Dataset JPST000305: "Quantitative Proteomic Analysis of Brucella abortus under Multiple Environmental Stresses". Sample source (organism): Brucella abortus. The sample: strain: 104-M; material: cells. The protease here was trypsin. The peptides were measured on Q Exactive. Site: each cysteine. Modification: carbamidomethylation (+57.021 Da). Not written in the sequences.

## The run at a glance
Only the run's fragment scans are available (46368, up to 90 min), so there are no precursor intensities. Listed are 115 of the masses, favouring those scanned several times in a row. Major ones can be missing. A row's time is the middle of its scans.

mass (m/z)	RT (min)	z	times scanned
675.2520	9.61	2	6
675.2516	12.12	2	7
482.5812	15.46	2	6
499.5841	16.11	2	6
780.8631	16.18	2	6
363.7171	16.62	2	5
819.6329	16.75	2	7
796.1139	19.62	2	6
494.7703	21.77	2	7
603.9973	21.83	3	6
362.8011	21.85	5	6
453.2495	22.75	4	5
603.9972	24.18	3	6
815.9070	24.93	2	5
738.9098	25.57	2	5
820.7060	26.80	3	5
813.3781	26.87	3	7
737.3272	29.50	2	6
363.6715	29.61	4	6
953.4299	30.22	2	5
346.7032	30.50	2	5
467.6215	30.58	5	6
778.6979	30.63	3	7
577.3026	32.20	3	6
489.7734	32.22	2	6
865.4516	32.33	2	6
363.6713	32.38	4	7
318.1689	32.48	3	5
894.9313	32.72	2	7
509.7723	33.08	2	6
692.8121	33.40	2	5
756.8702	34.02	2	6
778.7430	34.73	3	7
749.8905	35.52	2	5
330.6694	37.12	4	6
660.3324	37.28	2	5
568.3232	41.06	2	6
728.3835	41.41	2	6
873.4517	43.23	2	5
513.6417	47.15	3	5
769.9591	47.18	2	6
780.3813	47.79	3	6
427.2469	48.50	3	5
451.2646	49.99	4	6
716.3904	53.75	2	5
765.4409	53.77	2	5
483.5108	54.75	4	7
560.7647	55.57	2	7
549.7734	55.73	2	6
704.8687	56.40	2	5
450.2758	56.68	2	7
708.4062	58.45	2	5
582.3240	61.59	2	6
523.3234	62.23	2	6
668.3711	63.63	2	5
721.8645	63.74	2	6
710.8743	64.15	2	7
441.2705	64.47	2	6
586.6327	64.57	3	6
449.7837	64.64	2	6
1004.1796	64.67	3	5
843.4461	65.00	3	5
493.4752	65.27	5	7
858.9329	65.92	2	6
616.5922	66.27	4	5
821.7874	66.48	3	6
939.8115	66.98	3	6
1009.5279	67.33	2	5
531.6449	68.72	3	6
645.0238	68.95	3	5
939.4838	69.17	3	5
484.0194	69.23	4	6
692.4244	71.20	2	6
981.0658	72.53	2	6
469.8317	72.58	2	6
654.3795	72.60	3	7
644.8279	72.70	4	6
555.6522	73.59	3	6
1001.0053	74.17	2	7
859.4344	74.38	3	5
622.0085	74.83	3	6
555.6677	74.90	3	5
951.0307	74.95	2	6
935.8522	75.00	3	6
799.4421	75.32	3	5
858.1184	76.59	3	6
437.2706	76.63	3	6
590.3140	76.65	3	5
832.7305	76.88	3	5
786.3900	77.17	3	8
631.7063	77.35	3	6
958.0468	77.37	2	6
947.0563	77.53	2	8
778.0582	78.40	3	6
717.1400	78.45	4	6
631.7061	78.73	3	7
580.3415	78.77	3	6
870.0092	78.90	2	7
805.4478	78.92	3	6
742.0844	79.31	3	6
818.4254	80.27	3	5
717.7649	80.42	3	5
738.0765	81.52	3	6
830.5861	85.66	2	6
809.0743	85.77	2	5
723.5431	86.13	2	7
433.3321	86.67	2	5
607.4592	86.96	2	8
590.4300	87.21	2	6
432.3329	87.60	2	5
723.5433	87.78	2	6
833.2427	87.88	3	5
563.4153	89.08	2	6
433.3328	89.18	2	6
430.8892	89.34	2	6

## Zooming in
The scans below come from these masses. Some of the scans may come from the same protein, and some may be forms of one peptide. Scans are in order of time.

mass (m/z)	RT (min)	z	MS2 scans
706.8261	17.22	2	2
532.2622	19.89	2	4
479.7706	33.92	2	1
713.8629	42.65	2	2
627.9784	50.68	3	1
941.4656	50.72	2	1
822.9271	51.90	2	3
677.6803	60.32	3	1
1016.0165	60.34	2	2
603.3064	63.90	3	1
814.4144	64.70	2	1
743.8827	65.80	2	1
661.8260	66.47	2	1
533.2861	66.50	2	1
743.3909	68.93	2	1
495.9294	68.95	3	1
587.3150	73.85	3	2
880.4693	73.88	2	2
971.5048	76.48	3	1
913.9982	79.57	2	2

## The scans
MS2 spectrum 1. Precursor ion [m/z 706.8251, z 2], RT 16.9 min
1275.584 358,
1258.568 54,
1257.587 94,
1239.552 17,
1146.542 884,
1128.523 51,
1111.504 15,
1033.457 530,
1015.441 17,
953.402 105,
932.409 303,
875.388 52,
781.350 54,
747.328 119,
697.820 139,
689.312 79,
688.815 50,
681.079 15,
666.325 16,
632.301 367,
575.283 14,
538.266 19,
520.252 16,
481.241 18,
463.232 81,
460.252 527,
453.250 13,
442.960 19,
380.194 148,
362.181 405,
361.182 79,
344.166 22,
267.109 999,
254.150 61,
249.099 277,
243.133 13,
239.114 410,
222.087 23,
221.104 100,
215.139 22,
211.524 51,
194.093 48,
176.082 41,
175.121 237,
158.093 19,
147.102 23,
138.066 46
Interpreted peaks:
| m/z | ion |
|---|---|
| 175.121 | y1 +R |
| 361.182 | y3 +GE |
| 460.252 | y4 +V |
| 575.283 | y5 +D |
| 632.301 | y6 +G |
| 747.328 | y7 +D |
| 875.388 | y8 +Q |
| 932.409 | y9 +G |
| 1033.457 | y10 +T |
| 1146.542 | y11 +L |
| 1275.584 | y12 +E |
| 267.109 | b2 +HE |
| 380.194 | b3 +L |
| 481.241 | b4 +T |
| 538.266 | b5 +G |
| 666.325 | b6 +Q |
| 781.350 | b7 +D |
| 953.402 | b9 +GD |
| 158.093 | y1-NH3 |
| 1015.441 | y10-H2O |
| 1128.523 | y11-H2O |
| 1258.568 | y12-NH3 |
| 249.099 | b2-H2O |
| 362.181 | b3-H2O |
| 463.232 | b4-H2O |
| 520.252 | b5-H2O |
| 239.114 | a2 |
| 453.250 | a4 |
| 697.820 | precursor-H2O^2 |
| 215.139 | int. LT |
| 243.133 | int. EL |
Candidates: {"HELTGQDGDVGER": "99%"}
From: Flagellar transcriptional regulator FtcR (BruAb1_1512, Q57BZ4)

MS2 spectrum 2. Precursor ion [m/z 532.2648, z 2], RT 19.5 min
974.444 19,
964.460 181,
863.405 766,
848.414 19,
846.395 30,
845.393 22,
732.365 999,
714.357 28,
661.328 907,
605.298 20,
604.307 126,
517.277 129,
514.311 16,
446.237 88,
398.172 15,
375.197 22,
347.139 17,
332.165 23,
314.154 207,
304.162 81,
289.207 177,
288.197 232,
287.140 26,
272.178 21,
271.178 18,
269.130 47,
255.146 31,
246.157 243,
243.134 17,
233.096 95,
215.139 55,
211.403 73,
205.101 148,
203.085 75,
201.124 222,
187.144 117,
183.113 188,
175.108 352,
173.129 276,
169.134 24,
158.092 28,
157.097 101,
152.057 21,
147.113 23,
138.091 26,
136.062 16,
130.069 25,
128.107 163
Interpreted peaks:
| m/z | ion |
|---|---|
| 246.157 | y2 +AR |
| 375.197 | y3 +E |
| 446.237 | y4 +A |
| 517.277 | y5 +A |
| 604.307 | y6 +S |
| 661.328 | y7 +G |
| 732.365 | y8 +A |
| 863.405 | y9 +M |
| 964.460 | y10 +T |
| 201.124 | b2 +VT |
| 332.165 | b3 +M |
| 158.092 | y1-NH3 |
| 714.357 | y8-H2O |
| 845.393 | y9-H2O |
| 183.113 | b2-H2O |
| 314.154 | b3-H2O |
| 173.129 | a2 |
| 203.085 | int. MA |
| 205.101 | int. TM-CO |
| 233.096 | int. TM |
| 347.139 | int. MAGS |
Candidates: {"VTMAGSAAEAR": "99%"}
From: Flagellar transcriptional regulator FtcR (BruAb1_1512, Q57BZ4)

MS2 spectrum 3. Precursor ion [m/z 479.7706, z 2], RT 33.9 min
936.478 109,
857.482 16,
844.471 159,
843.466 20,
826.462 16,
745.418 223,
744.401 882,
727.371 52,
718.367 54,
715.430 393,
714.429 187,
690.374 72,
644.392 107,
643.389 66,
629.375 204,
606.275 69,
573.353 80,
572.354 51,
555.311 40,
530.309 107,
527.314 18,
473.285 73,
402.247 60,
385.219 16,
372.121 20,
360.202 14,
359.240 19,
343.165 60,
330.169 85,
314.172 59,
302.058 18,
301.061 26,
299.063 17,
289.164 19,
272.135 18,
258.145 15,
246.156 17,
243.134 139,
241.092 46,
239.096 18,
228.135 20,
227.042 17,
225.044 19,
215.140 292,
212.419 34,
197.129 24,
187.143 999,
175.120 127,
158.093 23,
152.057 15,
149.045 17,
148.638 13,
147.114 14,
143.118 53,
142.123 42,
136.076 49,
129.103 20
Interpreted peaks:
| m/z | ion |
|---|---|
| 175.120 | y1 +R |
| 289.164 | y2 +N |
| 402.247 | y3 +I |
| 530.309 | y4 +Q |
| 629.375 | y5 +V |
| 744.401 | y6 +D |
| 857.482 | y7 +I |
| 215.140 | b2 +TI |
| 330.169 | b3 +D |
| 158.093 | y1-NH3 |
| 272.135 | y2-NH3 |
| 385.219 | y3-NH3 |
| 727.371 | y6-NH3 |
| 197.129 | b2-H2O |
| 187.143 | a2 |
| 228.135 | int. VQ |
| 343.165 | int. DVQ |
Candidates: {"TIDVQINR": "99%"}
From: Flagellar transcriptional regulator FtcR (BruAb1_1512, Q57BZ4)
Likely co-fragmented peptide: IEAAVLNAR/2 at m/z 478.78, with b2 243.134, y2 246.156, b3 314.172, y3 360.202, y4 473.285, y5 572.354, y6 643.389, y7 714.429, y8 843.466

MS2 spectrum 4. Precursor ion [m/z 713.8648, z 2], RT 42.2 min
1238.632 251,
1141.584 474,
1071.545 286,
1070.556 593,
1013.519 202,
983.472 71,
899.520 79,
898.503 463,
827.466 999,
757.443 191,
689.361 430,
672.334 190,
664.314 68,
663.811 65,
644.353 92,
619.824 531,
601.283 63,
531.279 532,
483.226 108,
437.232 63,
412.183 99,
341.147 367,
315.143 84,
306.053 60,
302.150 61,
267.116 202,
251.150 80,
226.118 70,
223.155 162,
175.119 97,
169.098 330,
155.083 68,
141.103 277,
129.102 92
Interpreted peaks:
| m/z | ion |
|---|---|
| 175.119 | y1 +R |
| 827.466 | y7 |
| 898.503 | y8 +A |
| 1013.519 | y9 +D |
| 1070.556 | y10 +G |
| 1141.584 | y11 +A |
| 1238.632 | y12 +P |
| 619.824 | y12^2 |
| 141.103 | int. PA-CO |
| 169.098 | int. PA |
| 226.118 | int. PAG |
| 341.147 | int. PAGD |
| 412.183 | int. PAGDA |
Candidates: {"STPAGDAPEIEAIR": "99%"}
From: 3-oxoacyl-[acyl-carrier-protein] synthase 1 (fabB, Q57A94)

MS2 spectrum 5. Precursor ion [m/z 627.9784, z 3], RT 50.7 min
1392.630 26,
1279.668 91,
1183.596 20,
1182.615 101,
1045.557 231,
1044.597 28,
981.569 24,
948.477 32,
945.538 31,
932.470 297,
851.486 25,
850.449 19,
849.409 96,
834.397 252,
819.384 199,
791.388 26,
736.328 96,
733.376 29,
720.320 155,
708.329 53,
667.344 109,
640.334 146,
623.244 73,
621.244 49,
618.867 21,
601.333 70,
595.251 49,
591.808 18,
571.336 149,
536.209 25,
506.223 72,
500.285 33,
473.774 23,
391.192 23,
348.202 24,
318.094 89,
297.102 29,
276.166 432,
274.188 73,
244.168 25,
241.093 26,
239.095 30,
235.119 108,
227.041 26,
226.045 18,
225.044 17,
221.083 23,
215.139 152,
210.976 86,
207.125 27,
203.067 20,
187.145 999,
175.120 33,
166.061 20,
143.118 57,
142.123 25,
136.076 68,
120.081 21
Interpreted peaks:
| m/z | ion |
|---|---|
| 175.120 | y1 +R |
| 276.166 | y2 +T |
| 391.192 | y3 +D |
| 506.223 | y4 +D |
| 621.244 | y5 +D |
| 720.320 | y6 +V |
| 819.384 | y7 +V |
| 932.470 | y8 +L |
| 1045.557 | y9 +L |
| 1182.615 | y10 +H |
| 591.808 | y10^2 |
| 1279.668 | y11 +P |
| 640.334 | y11^2 |
| 733.376 | y13^2 +DA |
| 834.397 | y15^2 +SD |
| 215.139 | b2 +TL |
| 667.344 | y12-NH3^2 |
| 187.145 | a2 |
| 203.067 | int. SD |
| 207.125 | int. PH-CO |
| 235.119 | int. PH |
| 318.094 | int. SDD |
| 348.202 | int. PHL |
Candidates: {"TLSDDAPHLLVVDDDTR": "99%"}
From: Flagellar transcriptional regulator FtcR (BruAb1_1512, Q57BZ4)

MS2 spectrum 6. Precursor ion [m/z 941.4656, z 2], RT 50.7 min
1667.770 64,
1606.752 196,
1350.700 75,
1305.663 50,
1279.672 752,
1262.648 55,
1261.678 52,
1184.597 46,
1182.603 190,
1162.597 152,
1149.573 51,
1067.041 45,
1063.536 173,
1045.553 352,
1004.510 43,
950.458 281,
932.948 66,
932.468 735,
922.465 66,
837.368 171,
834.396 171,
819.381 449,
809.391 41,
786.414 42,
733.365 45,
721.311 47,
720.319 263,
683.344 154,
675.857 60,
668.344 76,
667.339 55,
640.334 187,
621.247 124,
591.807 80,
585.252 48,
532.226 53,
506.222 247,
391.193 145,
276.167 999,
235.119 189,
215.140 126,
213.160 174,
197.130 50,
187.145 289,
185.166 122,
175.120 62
The same neutral mass as scan 5, in a different charge state and at about the same time. Recurring here: scan 5's y8, y9, y10, y10^2, y11, y11^2, y13^2 and y15^2.
Interpreted peaks:
| m/z | ion |
|---|---|
| 175.120 | y1 +R |
| 276.167 | y2 +T |
| 391.193 | y3 +D |
| 506.222 | y4 +D |
| 621.247 | y5 +D |
| 720.319 | y6 +V |
| 819.381 | y7 +V |
| 932.468 | y8 +L |
| 1045.553 | y9 +L |
| 1182.603 | y10 +H |
| 591.807 | y10^2 |
| 1279.672 | y11 +P |
| 640.334 | y11^2 |
| 1350.700 | y12 +A |
| 675.857 | y12^2 |
| 733.365 | y13^2 +D |
| 1667.770 | y15 +SD |
| 834.396 | y15^2 |
| 215.140 | b2 +TL |
| 532.226 | b5 +SDD |
| 837.368 | b8 +APH |
| 950.458 | b9 +L |
| 1063.536 | b10 +L |
| 1162.597 | b11 +V |
| 1261.678 | b12 +V |
| 1606.752 | b15 +DDD |
| 1262.648 | y11-NH3 |
| 667.339 | y12-NH3^2 |
| 197.130 | b2-H2O |
| 585.252 | b6-H2O |
| 187.145 | a2 |
| 922.465 | a9 |
| 932.948 | precursor-NH3^2 |
| 185.166 | int. LV-CO |
| 213.160 | int. LV |
| 235.119 | int. PH |
Candidates: {"TLSDDAPHLLVVDDDTR": "99%"}
From: Flagellar transcriptional regulator FtcR (BruAb1_1512, Q57BZ4)

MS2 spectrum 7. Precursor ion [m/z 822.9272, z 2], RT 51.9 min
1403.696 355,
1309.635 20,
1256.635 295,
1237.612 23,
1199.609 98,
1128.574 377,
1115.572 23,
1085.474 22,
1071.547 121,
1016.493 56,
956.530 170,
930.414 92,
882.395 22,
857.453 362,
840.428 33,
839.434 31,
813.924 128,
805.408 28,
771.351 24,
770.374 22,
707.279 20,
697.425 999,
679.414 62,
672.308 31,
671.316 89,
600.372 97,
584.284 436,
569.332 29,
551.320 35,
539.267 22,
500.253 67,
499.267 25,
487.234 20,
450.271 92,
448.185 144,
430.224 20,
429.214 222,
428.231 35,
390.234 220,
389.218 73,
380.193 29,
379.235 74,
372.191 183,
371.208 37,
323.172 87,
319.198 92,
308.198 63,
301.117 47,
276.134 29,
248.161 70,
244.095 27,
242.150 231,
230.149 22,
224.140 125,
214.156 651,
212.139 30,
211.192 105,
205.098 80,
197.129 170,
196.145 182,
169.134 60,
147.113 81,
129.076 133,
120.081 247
Interpreted peaks:
| m/z | ion |
|---|---|
| 147.113 | y1 +K |
| 248.161 | y2 +T |
| 319.198 | y3 +A |
| 390.234 | y4 +A |
| 600.372 | y6 +PI |
| 697.425 | y7 +P |
| 857.453 | y8 +C |
| 956.530 | y9 +V |
| 1071.547 | y10 +D |
| 1128.574 | y11 +G |
| 1199.609 | y12 +A |
| 1256.635 | y13 +G |
| 1403.696 | y14 +F |
| 242.150 | b2 +QI |
| 389.218 | b3 +F |
| 230.149 | y2-H2O |
| 679.414 | y7-H2O |
| 839.434 | y8-H2O |
| 840.428 | y8-NH3 |
| 224.140 | b2-H2O |
| 371.208 | b3-H2O |
| 372.191 | b3-NH3 |
| 428.231 | b4-H2O |
| 429.214 | b4-NH3 |
| 499.267 | b5-H2O |
| 500.253 | b5-NH3 |
| 671.316 | b7-H2O |
| 770.374 | b8-H2O |
| 930.414 | b9-H2O |
| 1237.612 | b12-H2O |
| 1309.635 | b13-NH3 |
| 214.156 | a2 |
| 813.924 | precursor-H2O^2 |
| 205.098 | int. FG |
| 244.095 | int. AGD |
| 276.134 | int. FGA |
| 301.117 | int. GAGD |
| 308.198 | int. PPI |
| 379.235 | int. PPIA |
| 450.271 | int. PPIAA |
| 551.320 | int. PPIAAT |
| 120.081 | imm F |
Candidates: {"QIFGAGDVCPPIAATK": "99%"}
From: 3-oxoacyl-[acyl-carrier-protein] synthase 1 (fabB, Q57A94)

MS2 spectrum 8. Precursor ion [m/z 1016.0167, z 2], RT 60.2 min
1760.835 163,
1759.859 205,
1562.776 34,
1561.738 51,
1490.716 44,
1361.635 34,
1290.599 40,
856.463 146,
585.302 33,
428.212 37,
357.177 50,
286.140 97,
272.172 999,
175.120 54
Interpreted peaks:
| m/z | ion |
|---|---|
| 175.120 | y1 +R |
| 272.172 | y2 +P |
| 856.463 | y7 |
| 1490.716 | y13 |
| 1561.738 | y14 +A |
| 286.140 | b3 +IDG |
| 1759.859 | b17 |
| 357.177 | int. DGLA |
| 585.302 | int. PKPFD |
Candidates: {"IDGLAAGADDYLPKPFDPR": "90%"}
From: Flagellar transcriptional regulator FtcR (BruAb1_1512, Q57BZ4)

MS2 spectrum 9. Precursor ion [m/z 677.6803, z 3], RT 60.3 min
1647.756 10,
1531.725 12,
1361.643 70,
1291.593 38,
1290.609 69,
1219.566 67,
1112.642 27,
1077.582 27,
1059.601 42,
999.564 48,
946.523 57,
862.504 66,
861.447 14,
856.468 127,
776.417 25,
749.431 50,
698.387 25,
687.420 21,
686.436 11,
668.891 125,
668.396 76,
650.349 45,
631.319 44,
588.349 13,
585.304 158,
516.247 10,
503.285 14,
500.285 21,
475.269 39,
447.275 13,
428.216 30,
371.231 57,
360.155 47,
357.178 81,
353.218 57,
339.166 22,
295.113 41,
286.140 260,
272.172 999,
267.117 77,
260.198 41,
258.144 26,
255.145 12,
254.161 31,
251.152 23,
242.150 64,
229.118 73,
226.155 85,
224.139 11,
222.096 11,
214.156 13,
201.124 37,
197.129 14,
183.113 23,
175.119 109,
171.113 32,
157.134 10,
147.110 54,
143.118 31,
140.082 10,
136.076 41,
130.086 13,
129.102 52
Same neutral mass as scan 8, in a different charge state and at about the same time. The peaks in common include that scan's b3, y1, y2 and y7.
Interpreted peaks:
| m/z | ion |
|---|---|
| 175.119 | y1 +R |
| 272.172 | y2 +P |
| 631.319 | y5 +PFD |
| 856.468 | y7 +PK |
| 229.118 | b2 +ID |
| 286.140 | b3 +G |
| 254.161 | y2-H2O |
| 255.145 | y2-NH3 |
| 201.124 | a2 |
| 258.144 | a3 |
| 143.118 | int. GL-CO |
| 171.113 | int. GL |
| 226.155 | int. PK |
| 357.178 | int. DGLA |
| 360.155 | int. PFD |
| 585.304 | int. PKPFD |
| 136.076 | imm Y |
Candidates: {"IDGLAAGADDYLPKPFDPR": "90%"}
From: Flagellar transcriptional regulator FtcR (BruAb1_1512, Q57BZ4)
Likely co-fragmented peptide: QLLHLVFGGELK/2 at m/z 677.40, with b2 242.150, y2 260.198, y5 503.285, y6 650.349, y8 862.504, y9 999.564, y10 1112.642

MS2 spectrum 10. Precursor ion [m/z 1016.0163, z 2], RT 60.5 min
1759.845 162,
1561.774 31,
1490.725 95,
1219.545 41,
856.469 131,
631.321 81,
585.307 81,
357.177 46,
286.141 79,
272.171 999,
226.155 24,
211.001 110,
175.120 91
Same precursor as scan 8 and at about the same time. The peaks in common include that scan's b3, b17, y1, y2, y7 and y13.
Interpreted peaks:
| m/z | ion |
|---|---|
| 175.120 | y1 +R |
| 272.171 | y2 +P |
| 631.321 | y5 +PFD |
| 856.469 | y7 +PK |
| 1490.725 | y13 |
| 1561.774 | y14 +A |
| 286.141 | b3 +IDG |
| 1759.845 | b17 |
| 226.155 | int. PK |
| 357.177 | int. DGLA |
| 585.307 | int. PKPFD |
Candidates: {"IDGLAAGADDYLPKPFDPR": "90%"}
From: Flagellar transcriptional regulator FtcR (BruAb1_1512, Q57BZ4)

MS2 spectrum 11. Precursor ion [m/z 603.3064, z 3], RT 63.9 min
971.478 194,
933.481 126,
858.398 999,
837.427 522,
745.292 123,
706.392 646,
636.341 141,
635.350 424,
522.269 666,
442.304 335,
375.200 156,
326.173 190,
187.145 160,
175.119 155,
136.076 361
Interpreted peaks:
| m/z | ion |
|---|---|
| 175.119 | y1 +R |
| 375.200 | y3 +AE |
| 522.269 | y4 +F |
| 635.350 | y5 +I |
| 706.392 | y6 +A |
| 837.427 | y7 +M |
| 858.398 | b7 |
| 971.478 | b8 +I |
| 933.481 | y8-NH3 |
| 187.145 | a2 |
Candidates: {"LTDREQDIMAIFAER": "99%"}
From: Flagellar transcriptional regulator FtcR (BruAb1_1512, Q57BZ4)

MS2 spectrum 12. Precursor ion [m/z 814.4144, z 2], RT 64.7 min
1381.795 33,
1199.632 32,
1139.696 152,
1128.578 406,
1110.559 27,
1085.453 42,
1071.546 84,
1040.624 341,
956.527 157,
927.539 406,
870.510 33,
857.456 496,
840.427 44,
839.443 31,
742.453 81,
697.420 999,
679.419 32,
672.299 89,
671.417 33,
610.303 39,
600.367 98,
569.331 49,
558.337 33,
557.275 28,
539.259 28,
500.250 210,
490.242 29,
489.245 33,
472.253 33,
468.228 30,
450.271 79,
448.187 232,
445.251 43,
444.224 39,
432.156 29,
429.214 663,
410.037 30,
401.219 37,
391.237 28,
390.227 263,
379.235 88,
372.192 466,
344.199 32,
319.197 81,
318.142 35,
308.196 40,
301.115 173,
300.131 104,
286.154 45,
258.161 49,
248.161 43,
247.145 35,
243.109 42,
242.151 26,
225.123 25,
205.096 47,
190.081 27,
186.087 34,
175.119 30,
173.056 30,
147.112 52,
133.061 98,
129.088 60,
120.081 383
Against scan 7, the neutral mass is about 17.03 Da lighter. The peaks in common include scan 7's y2, y3, y6, y7, y8, y9, y10 and y11. Moved by the same mass: scan 7's b2 to 225.123, b3 to 372.192.
Interpreted peaks:
| m/z | ion |
|---|---|
| 147.112 | y1 +K |
| 248.161 | y2 +T |
| 319.197 | y3 +A |
| 600.367 | y6 +PIA |
| 697.420 | y7 +P |
| 857.456 | y8 +C |
| 956.527 | y9 +V |
| 1071.546 | y10 +D |
| 1128.578 | y11 +G |
| 225.123 | b2 +[-17.0265]-QI |
| 372.192 | b3 +F |
| 429.214 | b4 +G |
| 500.250 | b5 +A |
| 557.275 | b6 +G |
| 672.299 | b7 +D |
| 679.419 | y7-H2O |
| 839.443 | y8-H2O |
| 840.427 | y8-NH3 |
| 1110.559 | y11-H2O |
| 539.259 | b6-H2O |
| 344.199 | a3 |
| 401.219 | a4 |
| 472.253 | a5 |
| 173.056 | int. GD |
| 186.087 | int. GAG |
| 205.096 | int. FG |
| 301.115 | int. GAGD |
| 308.196 | int. PPI |
| 379.235 | int. PPIA |
| 432.156 | int. GDVC |
| 450.271 | int. PPIAA |
| 468.228 | int. CPPI |
| 120.081 | imm F |
Candidates: {"[-17.0265]-QIFGAGDVCPPIAATK": "99%"}
From: 3-oxoacyl-[acyl-carrier-protein] synthase 1 (fabB, Q57A94)
Likely co-fragmented peptide: VFGGQVIGQALIAAQR/2 at m/z 814.47, with y1 175.119, b2 247.145, y4 445.251, b5 489.245, y5 558.337, y6 671.417, y7 742.453, y8 870.510, y9 927.539, y10 1040.624, y11 1139.696, y14 1381.795

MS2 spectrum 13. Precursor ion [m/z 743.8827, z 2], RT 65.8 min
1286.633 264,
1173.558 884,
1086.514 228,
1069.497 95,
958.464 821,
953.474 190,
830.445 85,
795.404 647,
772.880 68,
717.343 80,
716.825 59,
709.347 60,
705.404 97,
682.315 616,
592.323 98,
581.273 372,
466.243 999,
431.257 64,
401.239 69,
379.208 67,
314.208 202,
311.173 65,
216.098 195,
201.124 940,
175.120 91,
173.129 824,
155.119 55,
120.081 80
Interpreted peaks:
| m/z | ion |
|---|---|
| 175.120 | y1 +R |
| 379.208 | y3 +GF |
| 466.243 | y4 +S |
| 581.273 | y5 +N[+0.9840] |
| 682.315 | y6 +T |
| 795.404 | y7 +L |
| 958.464 | y8 +Y |
| 1086.514 | y9 +Q |
| 1173.558 | y10 +S |
| 1286.633 | y11 +L |
| 201.124 | b2 +SL |
| 314.208 | b3 +L |
| 401.239 | b4 +S |
| 1069.497 | y9-NH3 |
| 173.129 | a2 |
| 216.098 | int. SQ |
| 120.081 | imm F |
Candidates: {"SLLSQYLTN[+0.9840]SGFR": "99%"}
From: Flagellar transcriptional regulator FtcR (BruAb1_1512, Q57BZ4)

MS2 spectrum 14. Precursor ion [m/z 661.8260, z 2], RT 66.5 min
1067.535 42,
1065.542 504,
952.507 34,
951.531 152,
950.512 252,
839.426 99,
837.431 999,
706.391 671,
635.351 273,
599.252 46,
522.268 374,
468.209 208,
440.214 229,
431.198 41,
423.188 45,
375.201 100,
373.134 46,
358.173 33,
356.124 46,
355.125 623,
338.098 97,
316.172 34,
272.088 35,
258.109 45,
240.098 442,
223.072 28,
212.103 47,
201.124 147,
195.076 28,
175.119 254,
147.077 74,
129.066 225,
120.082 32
Relative to scan 11, the neutral mass is about 485.26 Da lighter. Shared peaks include that scan's y1, y3, y4, y5, y6 and y7. Shifted by that mass: that scan's b7 to 373.134 (b3 here).
Interpreted peaks:
| m/z | ion |
|---|---|
| 175.119 | y1 +R |
| 375.201 | y3 +AE |
| 522.268 | y4 +F |
| 635.351 | y5 +I |
| 706.391 | y6 +A |
| 837.431 | y7 +M |
| 950.512 | y8 +I |
| 1065.542 | y9 +D |
| 258.109 | b2 +EQ |
| 373.134 | b3 +D |
| 358.173 | y3-NH3 |
| 240.098 | b2-H2O |
| 355.125 | b3-H2O |
| 468.209 | b4-H2O |
| 599.252 | b5-H2O |
| 316.172 | int. IMA |
| 431.198 | int. DIMA |
| 120.082 | imm F |
Candidates: {"EQDIMAIFAER": "99%"}
From: Flagellar transcriptional regulator FtcR (BruAb1_1512, Q57BZ4)

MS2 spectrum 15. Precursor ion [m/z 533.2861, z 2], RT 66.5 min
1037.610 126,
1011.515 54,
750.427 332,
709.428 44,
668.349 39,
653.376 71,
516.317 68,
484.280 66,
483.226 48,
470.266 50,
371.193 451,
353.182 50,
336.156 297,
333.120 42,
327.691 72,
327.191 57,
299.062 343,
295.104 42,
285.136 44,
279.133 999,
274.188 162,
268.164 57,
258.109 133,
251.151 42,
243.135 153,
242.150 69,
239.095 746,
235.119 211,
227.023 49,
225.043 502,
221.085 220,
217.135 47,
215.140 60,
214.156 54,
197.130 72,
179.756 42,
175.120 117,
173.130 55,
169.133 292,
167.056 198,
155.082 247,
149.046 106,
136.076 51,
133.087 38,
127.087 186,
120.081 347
Interpreted peaks:
| m/z | ion |
|---|---|
| 279.133 | y2 +PY |
| 336.156 | y3 +G |
| 483.226 | y4 +F |
| 243.135 | b2 +IE |
| 371.193 | b3 +Q |
| 484.280 | b4 +I |
| 353.182 | b3-H2O |
| 215.140 | a2 |
| 470.266 | int. EQIV |
| 120.081 | imm F |
| 136.076 | imm Y |
Candidates: {"IEQIVFGPY": "99%"}
From: Flagellar transcriptional regulator FtcR (BruAb1_1512, Q57BZ4)

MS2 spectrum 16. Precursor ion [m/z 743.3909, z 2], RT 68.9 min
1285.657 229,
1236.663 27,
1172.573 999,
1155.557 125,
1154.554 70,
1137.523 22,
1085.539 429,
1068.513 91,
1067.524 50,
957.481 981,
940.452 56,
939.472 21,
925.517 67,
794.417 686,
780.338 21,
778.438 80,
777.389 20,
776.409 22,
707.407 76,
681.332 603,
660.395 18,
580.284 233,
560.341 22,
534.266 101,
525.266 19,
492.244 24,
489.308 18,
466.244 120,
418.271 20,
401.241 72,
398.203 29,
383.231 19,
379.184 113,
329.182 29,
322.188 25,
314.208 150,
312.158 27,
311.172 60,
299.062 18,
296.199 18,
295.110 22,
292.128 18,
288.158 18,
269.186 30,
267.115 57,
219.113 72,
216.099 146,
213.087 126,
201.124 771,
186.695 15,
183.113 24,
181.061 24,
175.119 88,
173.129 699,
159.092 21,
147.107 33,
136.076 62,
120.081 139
Relative to scan 13, the neutral mass is about 0.98 Da lighter. The peaks in common include scan 13's b2, b3, b4, y1 and y4. Moved by the same mass: that scan's y5 to 580.284, y6 to 681.332, y7 to 794.417, y8 to 957.481, y9 to 1085.539.
Interpreted peaks:
| m/z | ion |
|---|---|
| 175.119 | y1 +R |
| 322.188 | y2 +F |
| 466.244 | y4 +SG |
| 580.284 | y5 +N |
| 681.332 | y6 +T |
| 794.417 | y7 +L |
| 957.481 | y8 +Y |
| 1085.539 | y9 +Q |
| 1172.573 | y10 +S |
| 1285.657 | y11 +L |
| 201.124 | b2 +SL |
| 314.208 | b3 +L |
| 401.241 | b4 +S |
| 776.409 | y7-H2O |
| 777.389 | y7-NH3 |
| 939.472 | y8-H2O |
| 940.452 | y8-NH3 |
| 1067.524 | y9-H2O |
| 1068.513 | y9-NH3 |
| 534.266 | y9-H2O^2 |
| 1154.554 | y10-H2O |
| 183.113 | b2-H2O |
| 296.199 | b3-H2O |
| 383.231 | b4-H2O |
| 173.129 | a2 |
| 216.099 | int. SQ |
| 292.128 | int. QY |
| 311.172 | int. LSQ-H2O |
| 329.182 | int. LSQ |
| 492.244 | int. LSQY |
| 120.081 | imm F |
| 136.076 | imm Y |
Candidates: {"SLLSQYLTNSGFR": "99%"}
From: Flagellar transcriptional regulator FtcR (BruAb1_1512, Q57BZ4)

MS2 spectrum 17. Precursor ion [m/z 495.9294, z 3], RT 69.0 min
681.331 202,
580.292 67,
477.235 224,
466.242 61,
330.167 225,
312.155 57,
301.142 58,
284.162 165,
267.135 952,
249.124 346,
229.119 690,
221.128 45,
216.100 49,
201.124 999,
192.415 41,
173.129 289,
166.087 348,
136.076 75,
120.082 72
Same neutral mass as scan 16, in a different charge state and at about the same time. Recurring here: that scan's b2, y4, y5 and y6.
Interpreted peaks:
| m/z | ion |
|---|---|
| 466.242 | y4 |
| 580.292 | y5 +N |
| 681.331 | y6 +T |
| 201.124 | b2 +SL |
| 173.129 | a2 |
| 120.082 | imm F |
| 136.076 | imm Y |
Candidates: {"SLLSQYLTNSGFR": "90%"}
From: Flagellar transcriptional regulator FtcR (BruAb1_1512, Q57BZ4)

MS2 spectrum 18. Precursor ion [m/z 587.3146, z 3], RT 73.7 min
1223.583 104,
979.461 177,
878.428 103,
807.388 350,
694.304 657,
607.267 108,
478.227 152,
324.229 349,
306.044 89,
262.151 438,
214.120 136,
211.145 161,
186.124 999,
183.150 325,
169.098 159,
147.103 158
Interpreted peaks:
| m/z | ion |
|---|---|
| 262.151 | y2 +SR |
| 478.227 | y4 +TD |
| 607.267 | y5 +E |
| 694.304 | y6 +S |
| 807.388 | y7 +L |
| 878.428 | y8 +A |
| 979.461 | y9 +T |
| 1223.583 | y11 +ML |
| 214.120 | b2 +NV |
| 186.124 | a2 |
| 183.150 | int. PI-CO |
| 211.145 | int. PI |
| 324.229 | int. PIL |
Candidates: {"NVPILMLTALSETDSR": "99%"}
From: Flagellar transcriptional regulator FtcR (BruAb1_1512, Q57BZ4)

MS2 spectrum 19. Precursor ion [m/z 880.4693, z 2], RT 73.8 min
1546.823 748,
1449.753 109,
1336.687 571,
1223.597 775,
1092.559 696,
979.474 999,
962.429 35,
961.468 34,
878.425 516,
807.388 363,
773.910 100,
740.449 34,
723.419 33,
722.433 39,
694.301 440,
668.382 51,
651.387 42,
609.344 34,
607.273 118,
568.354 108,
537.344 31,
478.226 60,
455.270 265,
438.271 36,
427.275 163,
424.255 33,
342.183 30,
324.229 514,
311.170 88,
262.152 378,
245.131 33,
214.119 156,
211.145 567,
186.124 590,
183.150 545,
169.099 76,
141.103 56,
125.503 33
Same neutral mass as scan 18, at another charge and at about the same time. The peaks in common include that scan's y2, y4, y5, y6, y7, y8, y9 and y11.
Interpreted peaks:
| m/z | ion |
|---|---|
| 262.152 | y2 +SR |
| 478.226 | y4 +TD |
| 607.273 | y5 +E |
| 694.301 | y6 +S |
| 807.388 | y7 +L |
| 878.425 | y8 +A |
| 979.474 | y9 +T |
| 1092.559 | y10 +L |
| 1223.597 | y11 +M |
| 1336.687 | y12 +L |
| 1449.753 | y13 +I |
| 1546.823 | y14 +P |
| 773.910 | y14^2 |
| 214.119 | b2 +NV |
| 311.170 | b3 +P |
| 424.255 | b4 +I |
| 537.344 | b5 +L |
| 668.382 | b6 +M |
| 961.468 | y9-H2O |
| 186.124 | a2 |
| 183.150 | int. PI-CO |
| 211.145 | int. PI |
| 245.131 | int. LM |
| 324.229 | int. PIL |
| 455.270 | int. PILM |
| 568.354 | int. PILML |
Candidates: {"NVPILMLTALSETDSR": "99%"}
From: Flagellar transcriptional regulator FtcR (BruAb1_1512, Q57BZ4)

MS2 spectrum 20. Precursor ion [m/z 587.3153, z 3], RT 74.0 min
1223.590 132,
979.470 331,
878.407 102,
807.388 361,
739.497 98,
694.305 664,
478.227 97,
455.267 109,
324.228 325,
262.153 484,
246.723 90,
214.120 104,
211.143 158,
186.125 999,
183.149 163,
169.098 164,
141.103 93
Same neutral mass as scan 19, at another charge and at about the same time. The peaks in common include scan 19's b2, y2, y4, y6, y7, y9 and y11.
Interpreted peaks:
| m/z | ion |
|---|---|
| 262.153 | y2 +SR |
| 478.227 | y4 +TD |
| 694.305 | y6 +SE |
| 807.388 | y7 +L |
| 979.470 | y9 +TA |
| 1223.590 | y11 +ML |
| 214.120 | b2 +NV |
| 186.125 | a2 |
| 183.149 | int. PI-CO |
| 211.143 | int. PI |
| 324.228 | int. PIL |
| 455.267 | int. PILM |
Candidates: {"NVPILMLTALSETDSR": "99%"}
From: Flagellar transcriptional regulator FtcR (BruAb1_1512, Q57BZ4)

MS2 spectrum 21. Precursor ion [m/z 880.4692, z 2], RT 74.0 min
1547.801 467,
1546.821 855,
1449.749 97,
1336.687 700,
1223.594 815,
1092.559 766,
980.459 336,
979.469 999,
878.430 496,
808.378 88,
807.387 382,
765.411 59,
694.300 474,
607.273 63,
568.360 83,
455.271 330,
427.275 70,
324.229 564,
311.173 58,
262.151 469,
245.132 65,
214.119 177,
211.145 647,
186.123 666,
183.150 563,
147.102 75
The same precursor as scan 19 and at about the same time. The peaks in common include that scan's y7, y8, y9, y10, y11, y12, y13 and y14.
Interpreted peaks:
| m/z | ion |
|---|---|
| 262.151 | y2 +SR |
| 607.273 | y5 +ETD |
| 694.300 | y6 +S |
| 807.387 | y7 +L |
| 878.430 | y8 +A |
| 979.469 | y9 +T |
| 1092.559 | y10 +L |
| 1223.594 | y11 +M |
| 1336.687 | y12 +L |
| 1449.749 | y13 +I |
| 1546.821 | y14 +P |
| 214.119 | b2 +NV |
| 311.173 | b3 +P |
| 765.411 | y14-NH3^2 |
| 186.123 | a2 |
| 183.150 | int. PI-CO |
| 211.145 | int. PI |
| 245.132 | int. LM |
| 324.229 | int. PIL |
| 455.271 | int. PILM |
Candidates: {"NVPILMLTALSETDSR": "99%"}
From: Flagellar transcriptional regulator FtcR (BruAb1_1512, Q57BZ4)

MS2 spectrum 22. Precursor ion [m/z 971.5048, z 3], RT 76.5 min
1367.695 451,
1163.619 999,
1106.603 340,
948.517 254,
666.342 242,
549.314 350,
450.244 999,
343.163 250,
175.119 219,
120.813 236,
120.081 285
Interpreted peaks:
| m/z | ion |
|---|---|
| 175.119 | y1 +R |
| 450.244 | y3 +FQ |
| 549.314 | y4 +V |
| 948.517 | y8 |
| 1106.603 | y10 +GT |
| 1163.619 | y11 +G |
| 1367.695 | y13 +GF |
| 343.163 | b3 +IDN |
| 666.342 | b6-NH3 |
| 120.081 | imm F |
Candidates: {"IDNVQLNTVLSNSFGFGGTNATLVFQR": "90%"}
From: 3-oxoacyl-[acyl-carrier-protein] synthase 1 (fabB, Q57A94)

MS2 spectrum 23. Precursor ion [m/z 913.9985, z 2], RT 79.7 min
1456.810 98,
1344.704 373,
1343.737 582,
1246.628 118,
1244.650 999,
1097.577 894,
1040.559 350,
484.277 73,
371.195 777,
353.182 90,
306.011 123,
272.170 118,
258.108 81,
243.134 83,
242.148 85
Relative to scan 15, this peptide measures about 761.42 Da heavier. The peaks in common include that scan's b2, b3 and b4. Shifted by that mass: scan 15's y2 to 1040.559 (y8 here), y3 to 1097.577 (y9 here), y4 to 1244.650 (y10 here).
Interpreted peaks:
| m/z | ion |
|---|---|
| 272.170 | y2 +PR |
| 1040.559 | y8 |
| 1097.577 | y9 +G |
| 1244.650 | y10 +F |
| 1343.737 | y11 +V |
| 1456.810 | y12 +I |
| 243.134 | b2 +IE |
| 371.195 | b3 +Q |
| 484.277 | b4 +I |
| 353.182 | b3-H2O |
| 258.108 | int. EQ |
Candidates: {"IEQIVFGPYTFFIPR": "99%"}
From: Flagellar transcriptional regulator FtcR (BruAb1_1512, Q57BZ4)

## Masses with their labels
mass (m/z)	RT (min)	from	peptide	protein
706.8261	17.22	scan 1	HELTGQDGDVGER	Flagellar transcriptional regulator FtcR (Q57BZ4)
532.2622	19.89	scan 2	VTMAGSAAEAR	Flagellar transcriptional regulator FtcR (Q57BZ4)
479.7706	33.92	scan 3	TIDVQINR	Flagellar transcriptional regulator FtcR (Q57BZ4)
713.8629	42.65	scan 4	STPAGDAPEIEAIR	fabB
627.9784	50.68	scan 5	TLSDDAPHLLVVDDDTR	Flagellar transcriptional regulator FtcR (Q57BZ4)
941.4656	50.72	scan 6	TLSDDAPHLLVVDDDTR	Flagellar transcriptional regulator FtcR (Q57BZ4)
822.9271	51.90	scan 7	QIFGAGDVCPPIAATK	fabB
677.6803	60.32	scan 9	IDGLAAGADDYLPKPFDPR	Flagellar transcriptional regulator FtcR (Q57BZ4)
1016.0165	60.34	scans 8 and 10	IDGLAAGADDYLPKPFDPR	Flagellar transcriptional regulator FtcR (Q57BZ4)
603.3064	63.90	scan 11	LTDREQDIMAIFAER	Flagellar transcriptional regulator FtcR (Q57BZ4)
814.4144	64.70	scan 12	[-17.0265]-QIFGAGDVCPPIAATK	fabB
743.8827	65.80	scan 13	SLLSQYLTN[+0.9840]SGFR	Flagellar transcriptional regulator FtcR (Q57BZ4)
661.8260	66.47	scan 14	EQDIMAIFAER	Flagellar transcriptional regulator FtcR (Q57BZ4)
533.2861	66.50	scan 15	IEQIVFGPY	Flagellar transcriptional regulator FtcR (Q57BZ4)
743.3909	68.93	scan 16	SLLSQYLTNSGFR	Flagellar transcriptional regulator FtcR (Q57BZ4)
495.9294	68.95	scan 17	SLLSQYLTNSGFR	Flagellar transcriptional regulator FtcR (Q57BZ4)
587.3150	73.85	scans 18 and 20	NVPILMLTALSETDSR	Flagellar transcriptional regulator FtcR (Q57BZ4)
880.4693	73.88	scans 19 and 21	NVPILMLTALSETDSR	Flagellar transcriptional regulator FtcR (Q57BZ4)
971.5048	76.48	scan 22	IDNVQLNTVLSNSFGFGGTNATLVFQR	fabB
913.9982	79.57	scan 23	IEQIVFGPYTFFIPR	Flagellar transcriptional regulator FtcR (Q57BZ4)

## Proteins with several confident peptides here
- Scans 1, 2, 3, 5, 6, 8, 9, 10, 11, 13, 14, 15, 16, 17, 18, 19, 20, 21 and 23: 11 peptides of Flagellar transcriptional regulator FtcR (BruAb1_1512, Q57BZ4). These scans cover residues 14-30, 33-56, 90-124, 145-159, 171-185 and 193-213 of its 241 residues.
- Scans 4, 7, 12 and 22: 3 peptides of 3-oxoacyl-[acyl-carrier-protein] synthase 1 (fabB, Q57A94). These scans cover residues 299-328 and 378-404 of its 407 residues.